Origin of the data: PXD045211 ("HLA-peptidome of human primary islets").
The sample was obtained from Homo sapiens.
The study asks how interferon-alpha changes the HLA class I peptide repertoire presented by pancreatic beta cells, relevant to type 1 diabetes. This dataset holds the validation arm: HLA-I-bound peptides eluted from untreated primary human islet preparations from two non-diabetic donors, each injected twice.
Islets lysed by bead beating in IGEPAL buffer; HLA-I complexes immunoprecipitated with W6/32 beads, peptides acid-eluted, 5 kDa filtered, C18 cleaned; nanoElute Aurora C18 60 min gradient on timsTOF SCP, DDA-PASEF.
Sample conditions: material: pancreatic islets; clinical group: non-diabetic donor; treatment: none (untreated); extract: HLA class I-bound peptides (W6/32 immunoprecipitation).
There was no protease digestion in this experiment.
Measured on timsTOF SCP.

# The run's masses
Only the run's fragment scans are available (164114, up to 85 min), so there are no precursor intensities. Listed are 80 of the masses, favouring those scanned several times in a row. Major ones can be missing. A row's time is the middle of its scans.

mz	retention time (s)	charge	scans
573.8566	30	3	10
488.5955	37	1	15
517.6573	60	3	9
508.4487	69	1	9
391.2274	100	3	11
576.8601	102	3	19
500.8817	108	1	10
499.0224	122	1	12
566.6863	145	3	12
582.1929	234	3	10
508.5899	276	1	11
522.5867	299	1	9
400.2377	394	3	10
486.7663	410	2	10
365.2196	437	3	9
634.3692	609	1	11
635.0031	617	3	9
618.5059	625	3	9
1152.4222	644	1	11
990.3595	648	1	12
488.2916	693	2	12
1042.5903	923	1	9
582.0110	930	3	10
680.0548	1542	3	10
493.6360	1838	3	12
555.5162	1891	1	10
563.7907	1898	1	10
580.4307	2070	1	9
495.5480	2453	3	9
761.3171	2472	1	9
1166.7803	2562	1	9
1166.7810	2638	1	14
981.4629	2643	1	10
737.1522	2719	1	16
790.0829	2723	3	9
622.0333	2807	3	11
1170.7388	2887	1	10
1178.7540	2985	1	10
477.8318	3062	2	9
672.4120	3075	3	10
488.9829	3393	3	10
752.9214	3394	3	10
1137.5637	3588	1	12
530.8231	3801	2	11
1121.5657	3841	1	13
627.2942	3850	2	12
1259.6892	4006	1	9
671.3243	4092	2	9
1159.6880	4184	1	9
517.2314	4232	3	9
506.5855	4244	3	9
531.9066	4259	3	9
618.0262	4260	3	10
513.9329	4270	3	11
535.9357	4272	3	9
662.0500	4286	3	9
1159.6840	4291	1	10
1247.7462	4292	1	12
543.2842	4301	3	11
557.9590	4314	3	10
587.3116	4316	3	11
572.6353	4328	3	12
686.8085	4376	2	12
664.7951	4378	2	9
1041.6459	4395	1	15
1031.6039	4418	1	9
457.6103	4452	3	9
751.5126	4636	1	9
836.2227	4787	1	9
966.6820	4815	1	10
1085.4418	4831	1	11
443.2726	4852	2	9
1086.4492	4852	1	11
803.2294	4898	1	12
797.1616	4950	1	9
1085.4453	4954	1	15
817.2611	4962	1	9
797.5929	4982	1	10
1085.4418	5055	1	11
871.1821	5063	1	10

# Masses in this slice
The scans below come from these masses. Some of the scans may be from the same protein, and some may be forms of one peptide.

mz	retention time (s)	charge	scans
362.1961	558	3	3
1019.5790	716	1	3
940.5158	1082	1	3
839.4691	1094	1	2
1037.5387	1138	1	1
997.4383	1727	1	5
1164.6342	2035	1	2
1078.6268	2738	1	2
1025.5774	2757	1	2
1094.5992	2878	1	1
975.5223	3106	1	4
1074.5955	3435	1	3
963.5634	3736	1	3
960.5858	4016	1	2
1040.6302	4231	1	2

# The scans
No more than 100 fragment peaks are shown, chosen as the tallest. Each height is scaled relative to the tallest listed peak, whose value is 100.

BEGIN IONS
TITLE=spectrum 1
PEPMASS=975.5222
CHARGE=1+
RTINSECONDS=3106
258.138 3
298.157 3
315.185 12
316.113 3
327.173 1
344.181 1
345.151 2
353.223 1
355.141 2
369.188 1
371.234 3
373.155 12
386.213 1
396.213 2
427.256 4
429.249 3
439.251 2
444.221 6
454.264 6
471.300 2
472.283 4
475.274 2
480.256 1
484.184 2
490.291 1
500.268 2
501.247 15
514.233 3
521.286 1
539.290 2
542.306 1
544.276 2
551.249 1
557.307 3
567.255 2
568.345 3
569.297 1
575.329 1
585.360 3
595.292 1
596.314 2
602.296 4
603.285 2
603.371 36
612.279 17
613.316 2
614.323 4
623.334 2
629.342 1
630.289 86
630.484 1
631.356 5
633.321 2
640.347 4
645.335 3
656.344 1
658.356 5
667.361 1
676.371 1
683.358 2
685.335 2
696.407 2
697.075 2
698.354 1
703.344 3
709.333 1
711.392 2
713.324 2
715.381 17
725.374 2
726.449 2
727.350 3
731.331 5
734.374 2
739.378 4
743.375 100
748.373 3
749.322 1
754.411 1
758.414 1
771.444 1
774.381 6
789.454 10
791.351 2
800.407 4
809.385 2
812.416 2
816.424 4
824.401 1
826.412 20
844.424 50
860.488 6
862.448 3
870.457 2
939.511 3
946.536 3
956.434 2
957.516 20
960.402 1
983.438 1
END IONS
Fragment assignments: 475.274 is y4; 603.371 is y5; 789.454 is y6; 860.488 is y7; 373.155 is b3; 501.247 is b4; 630.289 is b5; 743.375 is b6; 844.424 is b7; 585.360 is y5-H2O; 771.444 is y6-H2O; 612.279 is b5-H2O; 725.374 is b6-H2O; 826.412 is b7-H2O; 602.296 is a5; 715.381 is a6; 816.424 is a7; 957.516 is p-H2O; 315.185 is int(WK); 344.181 is int(ELT); 353.223 is int(KEL-H2O); 371.234 is int(KEL); 444.221 is int(WKE); 472.283 is int(KELT); 557.307 is int(WKEL)
Leading candidate: DAWKELTI
Confidence: 99%
Protein: tRNA (34-2'-O)-methyltransferase regulator WDR6 (WDR6, Q9NNW5)

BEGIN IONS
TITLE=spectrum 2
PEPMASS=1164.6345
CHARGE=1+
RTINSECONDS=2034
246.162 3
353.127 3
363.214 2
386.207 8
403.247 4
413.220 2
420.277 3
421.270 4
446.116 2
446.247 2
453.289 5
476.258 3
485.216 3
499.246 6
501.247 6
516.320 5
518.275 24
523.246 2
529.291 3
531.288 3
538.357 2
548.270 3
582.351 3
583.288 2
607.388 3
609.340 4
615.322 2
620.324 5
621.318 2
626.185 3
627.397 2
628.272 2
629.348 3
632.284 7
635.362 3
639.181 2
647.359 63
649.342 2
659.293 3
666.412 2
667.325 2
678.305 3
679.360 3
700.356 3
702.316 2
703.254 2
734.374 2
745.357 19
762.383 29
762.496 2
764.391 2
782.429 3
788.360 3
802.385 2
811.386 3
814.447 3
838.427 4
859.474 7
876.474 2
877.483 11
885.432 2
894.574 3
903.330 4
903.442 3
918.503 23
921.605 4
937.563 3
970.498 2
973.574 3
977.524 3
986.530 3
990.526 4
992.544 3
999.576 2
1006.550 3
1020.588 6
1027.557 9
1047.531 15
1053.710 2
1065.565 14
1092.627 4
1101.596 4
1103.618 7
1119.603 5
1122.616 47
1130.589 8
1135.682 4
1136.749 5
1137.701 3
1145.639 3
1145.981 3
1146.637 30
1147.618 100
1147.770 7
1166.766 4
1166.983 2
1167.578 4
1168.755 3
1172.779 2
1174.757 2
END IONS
Fragment assignments: 516.320 is y4; 647.359 is y5; 403.247 is b3; 518.275 is b4; 918.503 is b7; 629.348 is y5-H2O; 501.247 is b4-NH3; 632.284 is b5-NH3
Leading candidate: FVRDMIREV
Confidence: 98%
Protein: Large ribosomal subunit protein eL36 (RPL36, Q9Y3U8)

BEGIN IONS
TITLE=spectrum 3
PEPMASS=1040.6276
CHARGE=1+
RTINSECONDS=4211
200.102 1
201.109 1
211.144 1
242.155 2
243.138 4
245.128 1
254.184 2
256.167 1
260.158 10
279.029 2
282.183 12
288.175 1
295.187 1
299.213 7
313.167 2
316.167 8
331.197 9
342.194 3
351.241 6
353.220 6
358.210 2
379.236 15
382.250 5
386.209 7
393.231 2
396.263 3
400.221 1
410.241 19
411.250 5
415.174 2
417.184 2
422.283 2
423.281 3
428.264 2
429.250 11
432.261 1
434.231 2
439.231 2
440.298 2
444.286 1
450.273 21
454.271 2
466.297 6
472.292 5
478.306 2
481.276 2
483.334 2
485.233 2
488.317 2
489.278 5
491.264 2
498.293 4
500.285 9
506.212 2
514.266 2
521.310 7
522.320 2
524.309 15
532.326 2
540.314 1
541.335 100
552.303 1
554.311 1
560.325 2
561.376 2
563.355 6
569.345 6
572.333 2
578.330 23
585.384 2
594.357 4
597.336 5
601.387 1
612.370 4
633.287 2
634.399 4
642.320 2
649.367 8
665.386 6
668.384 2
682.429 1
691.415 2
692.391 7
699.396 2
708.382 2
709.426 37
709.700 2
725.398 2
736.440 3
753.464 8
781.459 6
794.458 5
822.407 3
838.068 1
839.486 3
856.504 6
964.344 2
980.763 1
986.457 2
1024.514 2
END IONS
Fragment assignments: 260.158 is y2; 331.197 is y3; 444.286 is y4; 541.335 is y5; 612.370 is y6; 709.426 is y7; 856.504 is y8; 429.250 is b4; 500.285 is b5; 597.336 is b6; 781.459 is b8; 524.309 is y5-NH3; 472.292 is a5; 569.345 is a6; 753.464 is a8; 200.102 is int(AQ); 211.144 is int(PL); 245.128 is int(FP); 282.183 is int(APL); 316.167 is int(FPA); 353.220 is int(APLA); 358.210 is int(LFP); 379.236 is int(PAPL); 410.241 is int(PLAQ); 450.273 is int(PAPLA); 578.330 is int(PAPLAQ); 411.250 is int(PLAQ) iso1
Leading candidate: ALFPAPLAQI
Confidence: 99%
Protein: RING finger protein 214 (RNF214, Q8ND24)

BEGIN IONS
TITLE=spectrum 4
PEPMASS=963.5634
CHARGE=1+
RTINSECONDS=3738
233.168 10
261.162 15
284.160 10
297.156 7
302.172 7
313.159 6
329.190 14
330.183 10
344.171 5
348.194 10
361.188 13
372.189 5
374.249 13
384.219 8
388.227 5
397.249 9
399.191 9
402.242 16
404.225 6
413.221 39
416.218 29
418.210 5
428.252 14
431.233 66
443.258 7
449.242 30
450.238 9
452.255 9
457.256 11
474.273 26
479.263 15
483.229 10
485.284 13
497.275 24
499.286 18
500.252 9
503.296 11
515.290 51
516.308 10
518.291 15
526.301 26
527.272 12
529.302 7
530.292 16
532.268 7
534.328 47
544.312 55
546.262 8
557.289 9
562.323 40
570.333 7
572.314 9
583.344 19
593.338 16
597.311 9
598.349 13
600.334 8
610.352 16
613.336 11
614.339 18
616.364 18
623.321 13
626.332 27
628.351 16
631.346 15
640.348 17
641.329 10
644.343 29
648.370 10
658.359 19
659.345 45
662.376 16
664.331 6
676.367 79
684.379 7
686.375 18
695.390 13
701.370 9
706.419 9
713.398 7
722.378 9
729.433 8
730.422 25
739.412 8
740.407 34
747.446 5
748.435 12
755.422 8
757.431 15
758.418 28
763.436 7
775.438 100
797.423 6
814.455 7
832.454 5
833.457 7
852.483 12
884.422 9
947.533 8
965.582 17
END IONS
Fragment assignments: 402.242 is y4; 616.364 is y6; 261.162 is b2; 348.194 is b3; 449.242 is b4; 562.323 is b5; 676.367 is b6; 775.438 is b7; 832.454 is b8; 598.349 is y6-H2O; 686.375 is y7-NH3; 431.233 is b4-H2O; 544.312 is b5-H2O; 658.359 is b6-H2O; 659.345 is b6-NH3; 757.431 is b7-H2O; 758.418 is b7-NH3; 814.455 is b8-H2O; 233.168 is a2; 534.328 is a5; 648.370 is a6; 747.446 is a7; 284.160 is int(LST-H2O); 302.172 is int(LST); 416.218 is int(STIN); 428.252 is int(TINV); 450.238 is b4 iso1
Leading candidate: FLSTINVGL
Confidence: 99%
Protein: Acidic leucine-rich nuclear phosphoprotein 32 family member A (ANP32A, P39687)

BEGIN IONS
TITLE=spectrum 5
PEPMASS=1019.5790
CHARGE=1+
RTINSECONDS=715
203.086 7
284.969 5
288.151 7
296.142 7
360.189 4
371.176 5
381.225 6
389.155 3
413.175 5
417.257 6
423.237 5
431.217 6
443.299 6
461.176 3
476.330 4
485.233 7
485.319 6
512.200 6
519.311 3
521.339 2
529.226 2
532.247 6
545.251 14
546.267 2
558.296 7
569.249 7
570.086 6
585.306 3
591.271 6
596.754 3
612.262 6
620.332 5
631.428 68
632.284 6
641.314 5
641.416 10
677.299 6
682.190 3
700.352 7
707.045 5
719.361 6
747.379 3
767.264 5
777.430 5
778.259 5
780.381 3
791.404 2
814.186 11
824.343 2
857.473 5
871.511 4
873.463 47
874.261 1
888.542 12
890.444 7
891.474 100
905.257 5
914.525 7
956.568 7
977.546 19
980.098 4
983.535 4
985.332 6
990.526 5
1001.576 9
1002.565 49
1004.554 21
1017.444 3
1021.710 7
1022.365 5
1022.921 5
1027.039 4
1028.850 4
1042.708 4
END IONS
Fragment assignments: 631.428 is y5; 888.542 is y8; 203.086 is b2; 389.155 is b4; 545.251 is b5; 632.284 is b6; 873.463 is b8; 871.511 is y8-NH3; 1001.576 is p-H2O; 485.319 is int(RSLK)
Leading candidate: MAADRSLKK
Confidence: 99%
Protein: Testis-specific Y-encoded-like protein 1 (TSPYL1, Q9H0U9)

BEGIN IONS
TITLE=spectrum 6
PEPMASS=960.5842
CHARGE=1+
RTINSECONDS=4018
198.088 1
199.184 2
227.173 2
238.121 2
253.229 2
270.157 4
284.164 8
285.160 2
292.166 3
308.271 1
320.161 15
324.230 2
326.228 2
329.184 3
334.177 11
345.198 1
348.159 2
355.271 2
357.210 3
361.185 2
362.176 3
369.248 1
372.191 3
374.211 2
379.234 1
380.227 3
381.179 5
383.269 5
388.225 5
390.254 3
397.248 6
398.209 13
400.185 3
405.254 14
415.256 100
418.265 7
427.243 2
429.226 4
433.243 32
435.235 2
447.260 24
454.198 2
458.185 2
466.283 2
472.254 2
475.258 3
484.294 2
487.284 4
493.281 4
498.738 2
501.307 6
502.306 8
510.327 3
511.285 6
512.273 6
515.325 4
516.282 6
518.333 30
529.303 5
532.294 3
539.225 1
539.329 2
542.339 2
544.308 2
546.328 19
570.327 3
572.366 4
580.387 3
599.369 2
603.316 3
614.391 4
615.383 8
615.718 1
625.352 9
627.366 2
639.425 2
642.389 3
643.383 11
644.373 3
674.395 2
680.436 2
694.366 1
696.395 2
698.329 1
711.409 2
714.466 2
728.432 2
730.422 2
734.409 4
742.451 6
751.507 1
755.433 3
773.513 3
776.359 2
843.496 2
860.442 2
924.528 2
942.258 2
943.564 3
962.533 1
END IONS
Fragment assignments: 415.256 is y4; 734.409 is y7; 227.173 is b2; 447.260 is b4; 546.328 is b5; 643.383 is b6; 742.451 is b7; 397.248 is y4-H2O; 518.333 is a5; 615.383 is a6; 714.466 is a7; 284.164 is int(PVS); 320.161 is int(YGV); 334.177 is int(LYG); 433.243 is int(LYGV)
Leading candidate: LLYGVPVSL
Confidence: 90%
Other possibilities: LIGYVPSVI, probability 5%
The evidence is split between these peptides.
Protein: Fatty-acid amide hydrolase 1 (FAAH, O00519)

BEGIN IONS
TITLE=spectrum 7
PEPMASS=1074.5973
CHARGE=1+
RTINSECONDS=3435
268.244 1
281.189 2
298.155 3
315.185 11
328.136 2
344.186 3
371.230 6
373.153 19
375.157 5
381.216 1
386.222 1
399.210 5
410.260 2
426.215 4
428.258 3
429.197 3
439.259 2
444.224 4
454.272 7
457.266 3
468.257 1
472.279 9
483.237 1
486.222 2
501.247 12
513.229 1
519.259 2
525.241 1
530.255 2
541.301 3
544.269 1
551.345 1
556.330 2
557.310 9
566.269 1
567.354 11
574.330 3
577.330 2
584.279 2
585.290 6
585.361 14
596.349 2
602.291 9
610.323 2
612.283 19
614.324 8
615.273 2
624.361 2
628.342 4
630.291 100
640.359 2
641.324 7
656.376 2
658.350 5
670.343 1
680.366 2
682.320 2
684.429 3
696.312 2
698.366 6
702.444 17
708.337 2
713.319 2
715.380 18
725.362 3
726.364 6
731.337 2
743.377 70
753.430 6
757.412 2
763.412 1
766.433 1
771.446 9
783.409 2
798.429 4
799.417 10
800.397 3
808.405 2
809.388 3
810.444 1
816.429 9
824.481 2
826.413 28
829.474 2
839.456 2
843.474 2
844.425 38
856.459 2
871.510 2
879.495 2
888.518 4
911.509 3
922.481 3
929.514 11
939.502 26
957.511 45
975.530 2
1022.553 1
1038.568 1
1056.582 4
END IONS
Compared with scan 1, this peptide measures about 99.08 Da heavier. The peaks in common include that scan's b3, b4, b5, b6 and b7. Shifted by that mass: scan 1's y5 to 702.444 (y6 here), y6 to 888.518 (y7 here).
Fragment assignments: 702.444 is y6; 888.518 is y7; 373.153 is b3; 501.247 is b4; 630.291 is b5; 743.377 is b6; 844.425 is b7; 957.511 is b8; 684.429 is y6-H2O; 483.237 is b4-H2O; 612.283 is b5-H2O; 725.362 is b6-H2O; 826.413 is b7-H2O; 939.502 is b8-H2O; 602.291 is a5; 715.380 is a6; 816.429 is a7; 929.514 is a8; 1056.582 is p-H2O; 315.185 is int(WK); 344.186 is int(ELT); 371.230 is int(KEL); 386.222 is int(AWK); 426.215 is int(WKE-H2O); 444.224 is int(WKE); 457.266 is int(ELTI); 472.279 is int(KELT); 557.310 is int(WKEL)
Leading candidate: DAWKELTIV
Confidence: 99%
Protein: tRNA (34-2'-O)-methyltransferase regulator WDR6 (WDR6, Q9NNW5)

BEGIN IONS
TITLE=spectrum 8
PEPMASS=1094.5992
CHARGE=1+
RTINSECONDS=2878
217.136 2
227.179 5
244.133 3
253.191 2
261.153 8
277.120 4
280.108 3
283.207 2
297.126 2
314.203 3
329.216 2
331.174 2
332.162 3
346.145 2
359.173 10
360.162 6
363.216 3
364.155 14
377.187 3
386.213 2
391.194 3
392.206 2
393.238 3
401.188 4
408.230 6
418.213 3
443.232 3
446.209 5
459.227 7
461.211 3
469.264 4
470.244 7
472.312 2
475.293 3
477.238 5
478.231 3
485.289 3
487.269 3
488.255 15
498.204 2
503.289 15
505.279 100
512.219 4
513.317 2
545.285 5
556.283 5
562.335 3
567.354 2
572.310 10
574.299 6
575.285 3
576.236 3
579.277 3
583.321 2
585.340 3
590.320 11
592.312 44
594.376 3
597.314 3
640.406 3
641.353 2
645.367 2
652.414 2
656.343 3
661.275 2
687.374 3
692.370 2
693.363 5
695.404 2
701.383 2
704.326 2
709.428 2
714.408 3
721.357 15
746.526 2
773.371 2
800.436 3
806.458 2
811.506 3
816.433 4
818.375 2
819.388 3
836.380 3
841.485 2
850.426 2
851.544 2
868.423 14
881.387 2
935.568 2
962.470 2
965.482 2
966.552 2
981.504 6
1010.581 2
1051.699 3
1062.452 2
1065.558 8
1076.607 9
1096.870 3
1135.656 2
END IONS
Fragment assignments: 261.153 is y2; 408.230 is y3; 505.279 is y4; 592.312 is y5; 721.357 is y6; 868.423 is y7; 981.504 is y8; 227.179 is b2; 503.289 is b4; 590.320 is b5; 687.374 is b6; 487.269 is y4-H2O; 488.255 is y4-NH3; 574.299 is y5-H2O; 575.285 is y5-NH3; 704.326 is y6-NH3; 572.310 is b5-H2O; 816.433 is b7-H2O; 475.293 is a4; 277.120 is int(FE); 332.162 is int(SPF); 346.145 is int(FES-H2O); 359.173 is int(PFN); 364.155 is int(FES); 446.209 is int(SPFN); 461.211 is int(FESP); 477.238 is int(IFES)
Leading candidate: IIFESPFNK
Confidence: 99%
Protein: ATP-binding cassette sub-family C member 8 (ABCC8, Q09428)

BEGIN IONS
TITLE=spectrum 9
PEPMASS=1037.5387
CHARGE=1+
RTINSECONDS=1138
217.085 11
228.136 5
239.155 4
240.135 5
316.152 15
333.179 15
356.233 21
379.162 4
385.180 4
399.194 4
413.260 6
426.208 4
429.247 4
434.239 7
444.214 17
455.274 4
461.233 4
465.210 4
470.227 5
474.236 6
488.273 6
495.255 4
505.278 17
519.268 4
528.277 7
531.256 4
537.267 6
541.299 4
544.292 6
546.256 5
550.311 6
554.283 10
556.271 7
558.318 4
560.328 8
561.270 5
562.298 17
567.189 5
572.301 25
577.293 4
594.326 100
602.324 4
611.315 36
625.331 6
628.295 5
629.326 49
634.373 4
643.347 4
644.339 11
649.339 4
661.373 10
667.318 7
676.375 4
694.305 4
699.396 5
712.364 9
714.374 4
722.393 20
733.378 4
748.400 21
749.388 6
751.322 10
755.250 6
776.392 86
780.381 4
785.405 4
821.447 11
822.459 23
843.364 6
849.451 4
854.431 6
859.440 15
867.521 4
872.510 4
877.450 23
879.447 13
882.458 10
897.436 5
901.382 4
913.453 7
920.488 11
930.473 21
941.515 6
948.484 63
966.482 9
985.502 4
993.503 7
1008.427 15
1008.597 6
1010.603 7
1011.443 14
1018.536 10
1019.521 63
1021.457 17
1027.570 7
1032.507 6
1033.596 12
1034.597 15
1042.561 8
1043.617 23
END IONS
Fragment assignments: 594.326 is y6; 722.393 is y7; 821.447 is y8; 217.085 is b2; 316.152 is b3; 444.214 is b4; 572.301 is b5; 629.326 is b6; 776.392 is b7; 877.450 is b8; 948.484 is b9; 577.293 is y6-NH3; 554.283 is b5-H2O; 611.315 is b6-H2O; 859.440 is b8-H2O; 930.473 is b9-H2O; 748.400 is a7; 849.451 is a8; 920.488 is a9; 1019.521 is p-H2O; 228.136 is int(VQ); 356.233 is int(VQK); 434.239 is int(KGFT)
Leading candidate: SEVQKGFTAA
Confidence: 99%
Protein: O(6)-methylguanine-induced apoptosis 2 (STPG1, Q5TH74)

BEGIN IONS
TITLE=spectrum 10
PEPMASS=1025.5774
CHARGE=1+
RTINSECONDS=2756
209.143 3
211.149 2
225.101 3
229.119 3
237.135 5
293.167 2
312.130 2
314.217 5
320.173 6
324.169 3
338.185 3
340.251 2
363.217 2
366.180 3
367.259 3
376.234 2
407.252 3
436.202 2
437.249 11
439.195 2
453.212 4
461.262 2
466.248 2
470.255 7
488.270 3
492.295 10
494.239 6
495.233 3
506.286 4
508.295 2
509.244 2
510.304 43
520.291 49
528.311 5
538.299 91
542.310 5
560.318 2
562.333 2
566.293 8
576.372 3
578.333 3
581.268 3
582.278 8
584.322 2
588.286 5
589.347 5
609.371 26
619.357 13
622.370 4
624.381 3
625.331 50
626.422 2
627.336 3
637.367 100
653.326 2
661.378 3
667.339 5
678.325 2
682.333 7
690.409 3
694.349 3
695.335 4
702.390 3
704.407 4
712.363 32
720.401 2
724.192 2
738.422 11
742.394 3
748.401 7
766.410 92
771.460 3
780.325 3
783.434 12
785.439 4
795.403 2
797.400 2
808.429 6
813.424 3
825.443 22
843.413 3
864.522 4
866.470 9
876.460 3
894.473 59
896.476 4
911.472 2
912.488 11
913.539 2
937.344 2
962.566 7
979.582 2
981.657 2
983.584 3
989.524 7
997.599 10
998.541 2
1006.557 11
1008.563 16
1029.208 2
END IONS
Fragment assignments: 488.270 is y4; 625.331 is y5; 712.363 is y6; 825.443 is y7; 538.299 is b5; 637.367 is b6; 766.410 is b7; 894.473 is b8; 470.255 is y4-H2O; 694.349 is y6-H2O; 695.335 is y6-NH3; 520.291 is b5-H2O; 619.357 is b6-H2O; 748.401 is b7-H2O; 876.460 is b8-H2O; 510.304 is a5; 609.371 is a6; 738.422 is a7; 866.470 is a8; 209.143 is int(HV-CO); 225.101 is int(SH); 229.119 is int(VE); 237.135 is int(HV); 320.173 is int(LSH-H2O); 324.169 is int(SHV); 338.185 is int(LSH); 366.180 is int(HVE); 437.249 is int(LSHV); 453.212 is int(SHVE); 494.239 is int(HVEQ)
Leading candidate: SLLSHVEQL
Confidence: 99%
Protein: Mitotic spindle assembly checkpoint protein MAD2B (MAD2L2, Q9UI95)

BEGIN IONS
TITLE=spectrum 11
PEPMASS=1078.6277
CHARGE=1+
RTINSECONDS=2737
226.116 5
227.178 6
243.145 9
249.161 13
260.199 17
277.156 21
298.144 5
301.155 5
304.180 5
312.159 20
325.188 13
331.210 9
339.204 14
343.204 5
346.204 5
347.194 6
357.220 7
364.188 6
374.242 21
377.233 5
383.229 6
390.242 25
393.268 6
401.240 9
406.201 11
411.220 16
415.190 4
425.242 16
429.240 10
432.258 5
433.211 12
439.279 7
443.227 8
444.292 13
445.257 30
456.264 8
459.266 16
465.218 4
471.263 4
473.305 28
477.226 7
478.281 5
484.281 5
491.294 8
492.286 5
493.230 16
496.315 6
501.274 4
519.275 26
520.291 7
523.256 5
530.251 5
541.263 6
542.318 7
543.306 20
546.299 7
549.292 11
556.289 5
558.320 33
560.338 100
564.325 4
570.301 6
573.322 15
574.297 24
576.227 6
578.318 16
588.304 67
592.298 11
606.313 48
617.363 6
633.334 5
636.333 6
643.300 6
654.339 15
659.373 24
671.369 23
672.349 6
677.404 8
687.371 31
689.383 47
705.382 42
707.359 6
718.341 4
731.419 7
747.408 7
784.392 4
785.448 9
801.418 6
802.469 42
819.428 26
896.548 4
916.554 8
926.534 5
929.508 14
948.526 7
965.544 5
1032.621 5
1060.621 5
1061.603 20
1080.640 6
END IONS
Fragment assignments: 260.199 is y2; 374.242 is y3; 473.305 is y4; 560.338 is y5; 689.383 is y6; 802.469 is y7; 277.156 is b2; 390.242 is b3; 519.275 is b4; 606.313 is b5; 705.382 is b6; 819.428 is b7; 542.318 is y5-H2O; 543.306 is y5-NH3; 671.369 is y6-H2O; 672.349 is y6-NH3; 785.448 is y7-NH3; 501.274 is b4-H2O; 588.304 is b5-H2O; 687.371 is b6-H2O; 801.418 is b7-H2O; 929.508 is b8-H2O; 249.161 is a2; 491.294 is a4; 578.318 is a5; 1060.621 is p-H2O; 1061.603 is p-NH3; 227.178 is int(LL); 243.145 is int(NK); 301.155 is int(SVN); 429.240 is int(LESV)
Leading candidate: YLLESVNKL
Confidence: 99%
Protein: Plasminogen activator inhibitor 2 (SERPINB2, P05120)

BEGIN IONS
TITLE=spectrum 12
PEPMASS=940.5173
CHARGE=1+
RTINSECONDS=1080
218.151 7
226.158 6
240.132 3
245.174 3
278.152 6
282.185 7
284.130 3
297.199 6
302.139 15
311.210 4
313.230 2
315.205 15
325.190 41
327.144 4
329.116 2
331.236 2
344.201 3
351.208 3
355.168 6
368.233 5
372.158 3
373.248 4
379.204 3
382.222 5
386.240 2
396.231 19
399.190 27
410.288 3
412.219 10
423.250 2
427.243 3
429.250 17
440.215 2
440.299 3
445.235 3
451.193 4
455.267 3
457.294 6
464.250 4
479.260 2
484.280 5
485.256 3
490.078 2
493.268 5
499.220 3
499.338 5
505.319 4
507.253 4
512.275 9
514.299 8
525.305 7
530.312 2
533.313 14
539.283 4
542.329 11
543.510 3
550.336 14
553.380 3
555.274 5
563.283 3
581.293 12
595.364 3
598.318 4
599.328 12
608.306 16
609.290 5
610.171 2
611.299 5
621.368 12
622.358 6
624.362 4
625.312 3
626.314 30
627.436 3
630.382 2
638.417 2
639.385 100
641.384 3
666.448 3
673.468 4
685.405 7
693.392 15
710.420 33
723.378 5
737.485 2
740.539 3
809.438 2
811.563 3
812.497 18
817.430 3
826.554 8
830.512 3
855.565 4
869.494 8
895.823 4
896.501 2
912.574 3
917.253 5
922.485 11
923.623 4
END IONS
Fragment assignments: 218.151 is y2; 315.205 is y3; 429.250 is y4; 542.329 is y5; 639.385 is y6; 710.420 is y7; 302.139 is b3; 399.190 is b4; 512.275 is b5; 626.314 is b6; 723.378 is b7; 297.199 is y3-H2O; 412.219 is y4-NH3; 525.305 is y5-NH3; 622.358 is y6-NH3; 693.392 is y7-NH3; 608.306 is b6-H2O; 609.290 is b6-NH3; 484.280 is a5; 598.318 is a6; 922.485 is p-H2O; 226.158 is int(PK); 282.185 is int(APL); 325.190 is int(PLN); 396.231 is int(APLN); 550.336 is int(PLNPK)
Leading candidate: TEAPLNPKA
Confidence: 99%
Protein: Actin, cytoplasmic 2 (ACTG1, P63261) (or a close relative)

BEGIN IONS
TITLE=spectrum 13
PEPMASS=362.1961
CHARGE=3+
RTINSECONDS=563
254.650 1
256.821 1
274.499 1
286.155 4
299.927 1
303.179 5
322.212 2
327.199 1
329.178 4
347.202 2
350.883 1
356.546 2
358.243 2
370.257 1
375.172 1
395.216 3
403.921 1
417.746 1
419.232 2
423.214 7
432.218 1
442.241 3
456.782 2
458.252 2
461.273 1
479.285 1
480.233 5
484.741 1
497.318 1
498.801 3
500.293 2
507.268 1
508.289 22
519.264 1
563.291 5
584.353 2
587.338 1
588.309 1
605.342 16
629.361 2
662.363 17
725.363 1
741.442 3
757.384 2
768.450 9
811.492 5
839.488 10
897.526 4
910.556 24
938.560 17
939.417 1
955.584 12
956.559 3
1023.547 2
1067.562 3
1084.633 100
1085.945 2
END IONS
Fragment assignments: 508.289 is y4; 254.650 is y4²⁺; 605.342 is y5; 303.179 is y5²⁺; 662.363 is y6; 286.155 is b2; 423.214 is b3; 480.233 is b4; 587.338 is y5-H2O; 588.309 is y5-NH3; 432.218 is b7-NH3²⁺; 395.216 is a3; 458.252 is int(GPFR)
Leading candidate: REHGPFRSV
Confidence: 99%
Protein: Endonuclease/exonuclease/phosphatase family domain-containing protein 1 (EEPD1, Q7L9B9)

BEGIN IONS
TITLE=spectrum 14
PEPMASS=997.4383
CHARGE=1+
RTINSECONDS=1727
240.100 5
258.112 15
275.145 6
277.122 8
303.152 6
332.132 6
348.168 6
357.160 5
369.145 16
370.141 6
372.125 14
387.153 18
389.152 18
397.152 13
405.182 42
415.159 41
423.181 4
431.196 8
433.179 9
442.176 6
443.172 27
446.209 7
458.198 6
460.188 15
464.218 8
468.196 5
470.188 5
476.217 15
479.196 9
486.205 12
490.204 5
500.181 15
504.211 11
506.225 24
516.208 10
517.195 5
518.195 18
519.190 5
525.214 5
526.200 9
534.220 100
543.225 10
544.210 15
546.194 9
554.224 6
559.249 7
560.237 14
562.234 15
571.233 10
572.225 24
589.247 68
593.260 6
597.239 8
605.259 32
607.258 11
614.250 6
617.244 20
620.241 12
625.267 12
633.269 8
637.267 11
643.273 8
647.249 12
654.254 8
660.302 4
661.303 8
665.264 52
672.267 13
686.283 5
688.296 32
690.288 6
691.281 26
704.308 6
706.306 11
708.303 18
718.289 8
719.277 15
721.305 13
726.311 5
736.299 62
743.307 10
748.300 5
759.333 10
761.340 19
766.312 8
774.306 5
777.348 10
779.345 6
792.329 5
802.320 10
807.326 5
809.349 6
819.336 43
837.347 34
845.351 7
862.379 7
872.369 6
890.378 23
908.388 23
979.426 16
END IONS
Fragment assignments: 464.218 is y5; 593.260 is y6; 277.122 is b2; 405.182 is b3; 534.220 is b4; 665.264 is b5; 736.299 is b6; 837.347 is b7; 908.388 is b8; 446.209 is y5-H2O; 516.208 is b4-H2O; 517.195 is b4-NH3; 647.249 is b5-H2O; 718.289 is b6-H2O; 719.277 is b6-NH3; 819.336 is b7-H2O; 890.378 is b8-H2O; 506.225 is a4; 637.267 is a5; 708.303 is a6; 809.349 is a7; 979.426 is p-H2O; 332.132 is int(EMA); 369.145 is int(EQE-H2O); 387.153 is int(EQE); 389.152 is int(QEM); 433.179 is int(EMAT); 460.188 is int(QEMA); 518.195 is int(EQEM); 519.190 is int(EQEM) iso1
Leading candidate: FEQEMATAA
Confidence: 99%
Protein: Actin, cytoplasmic 2 (ACTG1, P63261) (or a close relative)

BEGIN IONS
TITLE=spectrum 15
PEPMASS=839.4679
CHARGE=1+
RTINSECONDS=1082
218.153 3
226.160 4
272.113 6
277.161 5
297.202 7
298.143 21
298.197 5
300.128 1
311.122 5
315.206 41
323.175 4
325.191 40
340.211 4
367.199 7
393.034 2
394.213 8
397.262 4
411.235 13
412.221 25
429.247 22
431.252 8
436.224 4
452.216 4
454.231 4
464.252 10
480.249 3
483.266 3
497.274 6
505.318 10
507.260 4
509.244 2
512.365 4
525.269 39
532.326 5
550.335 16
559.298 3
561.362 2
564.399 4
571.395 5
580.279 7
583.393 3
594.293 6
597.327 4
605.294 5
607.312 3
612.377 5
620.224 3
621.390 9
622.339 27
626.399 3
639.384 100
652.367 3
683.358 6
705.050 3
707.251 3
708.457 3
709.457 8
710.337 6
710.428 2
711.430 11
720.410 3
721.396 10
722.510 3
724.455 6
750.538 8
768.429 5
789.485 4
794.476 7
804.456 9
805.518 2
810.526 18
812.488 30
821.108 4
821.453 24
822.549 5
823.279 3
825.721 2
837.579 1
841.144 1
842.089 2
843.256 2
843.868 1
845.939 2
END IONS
Against scan 12, this peptide measures about 101.05 Da lighter. The peaks in common include that scan's y2, y3, y4, y6 and y7. Moved by the same mass: that scan's b4 to 298.143 (b3 here), b5 to 411.235 (b4 here), b6 to 525.269 (b5 here), b7 to 622.339 (b6 here).
Fragment assignments: 218.153 is y2; 315.206 is y3; 429.247 is y4; 639.384 is y6; 710.428 is y7; 298.143 is b3; 411.235 is b4; 525.269 is b5; 622.339 is b6; 412.221 is y4-NH3; 507.260 is b5-H2O; 605.294 is b6-NH3; 497.274 is a5; 821.453 is p-H2O; 226.160 is int(PK); 325.191 is int(PLN); 550.335 is int(PLNPK)
Leading candidate: EAPLNPKA
Confidence: 99%
Protein: Actin, cytoplasmic 2 (ACTG1, P63261) (or a close relative)

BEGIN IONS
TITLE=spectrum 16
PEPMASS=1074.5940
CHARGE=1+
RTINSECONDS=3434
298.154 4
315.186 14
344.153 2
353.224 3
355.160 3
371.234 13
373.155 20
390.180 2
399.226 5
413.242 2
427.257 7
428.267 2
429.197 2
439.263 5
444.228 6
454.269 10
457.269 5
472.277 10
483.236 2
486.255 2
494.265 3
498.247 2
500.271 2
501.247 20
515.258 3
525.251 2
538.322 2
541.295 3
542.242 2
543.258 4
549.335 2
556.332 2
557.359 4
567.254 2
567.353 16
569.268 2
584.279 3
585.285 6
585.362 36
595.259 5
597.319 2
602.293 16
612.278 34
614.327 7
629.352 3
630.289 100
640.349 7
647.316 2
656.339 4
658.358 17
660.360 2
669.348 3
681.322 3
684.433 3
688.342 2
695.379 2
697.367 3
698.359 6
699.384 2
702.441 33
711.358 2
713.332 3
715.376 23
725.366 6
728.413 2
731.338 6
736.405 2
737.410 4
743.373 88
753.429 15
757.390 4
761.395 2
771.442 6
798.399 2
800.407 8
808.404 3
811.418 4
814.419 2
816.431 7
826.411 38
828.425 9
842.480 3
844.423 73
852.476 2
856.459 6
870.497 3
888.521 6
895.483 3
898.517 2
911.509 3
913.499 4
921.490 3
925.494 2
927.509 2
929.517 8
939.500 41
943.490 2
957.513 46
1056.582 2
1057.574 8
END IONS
The same precursor as scan 7 and at about the same time. Shared peaks include that scan's b3, b4, b5, b6, b7, b8, y6 and y7.
Fragment assignments: 702.441 is y6; 888.521 is y7; 373.155 is b3; 501.247 is b4; 630.289 is b5; 743.373 is b6; 844.423 is b7; 957.513 is b8; 556.332 is y5-H2O; 684.433 is y6-H2O; 483.236 is b4-H2O; 612.278 is b5-H2O; 725.366 is b6-H2O; 826.411 is b7-H2O; 939.500 is b8-H2O; 602.293 is a5; 715.376 is a6; 816.431 is a7; 929.517 is a8; 1056.582 is p-H2O; 315.186 is int(WK); 353.224 is int(KEL-H2O); 371.234 is int(KEL); 444.228 is int(WKE); 457.269 is int(ELTI); 472.277 is int(KELT); 515.258 is int(AWKE)
Leading candidate: DAWKELTIV
Confidence: 99%
Protein: tRNA (34-2'-O)-methyltransferase regulator WDR6 (WDR6, Q9NNW5)

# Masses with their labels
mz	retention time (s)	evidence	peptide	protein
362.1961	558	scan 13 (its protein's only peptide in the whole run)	REHGPFRSV	EEPD1 (rests on one peptide)
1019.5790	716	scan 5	MAADRSLKK	TSPYL1
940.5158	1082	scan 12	TEAPLNPKA	ACTG1 (or a close relative)
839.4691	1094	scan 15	EAPLNPKA	ACTG1 (or a close relative)
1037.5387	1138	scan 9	SEVQKGFTAA	STPG1
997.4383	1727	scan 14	FEQEMATAA	ACTG1 (or a close relative)
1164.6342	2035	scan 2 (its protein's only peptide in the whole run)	FVRDMIREV	RPL36 (rests on one peptide)
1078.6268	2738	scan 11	YLLESVNKL	SERPINB2
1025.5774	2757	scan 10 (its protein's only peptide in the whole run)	SLLSHVEQL	MAD2L2 (rests on one peptide)
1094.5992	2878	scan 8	IIFESPFNK	ABCC8
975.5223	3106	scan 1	DAWKELTI	WDR6
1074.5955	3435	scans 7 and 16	DAWKELTIV	WDR6
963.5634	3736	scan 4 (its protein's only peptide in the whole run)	FLSTINVGL	ANP32A (rests on one peptide)
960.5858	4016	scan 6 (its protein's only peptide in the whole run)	LLYGVPVSL	FAAH (rests on one peptide)
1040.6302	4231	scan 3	ALFPAPLAQI	RNF214

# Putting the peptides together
- Scans 1, 7 and 16: 2 peptides of tRNA (34-2'-O)-methyltransferase regulator WDR6 (WDR6, Q9NNW5). These scans cover residues 168-176 of its 1121 residues.
- Scans 12, 14 and 15: 3 peptides of Actin, cytoplasmic 2 (ACTG1, P63261). These scans cover residues 106-114 and 223-231 of its 375 residues. Each could also come from a close relative.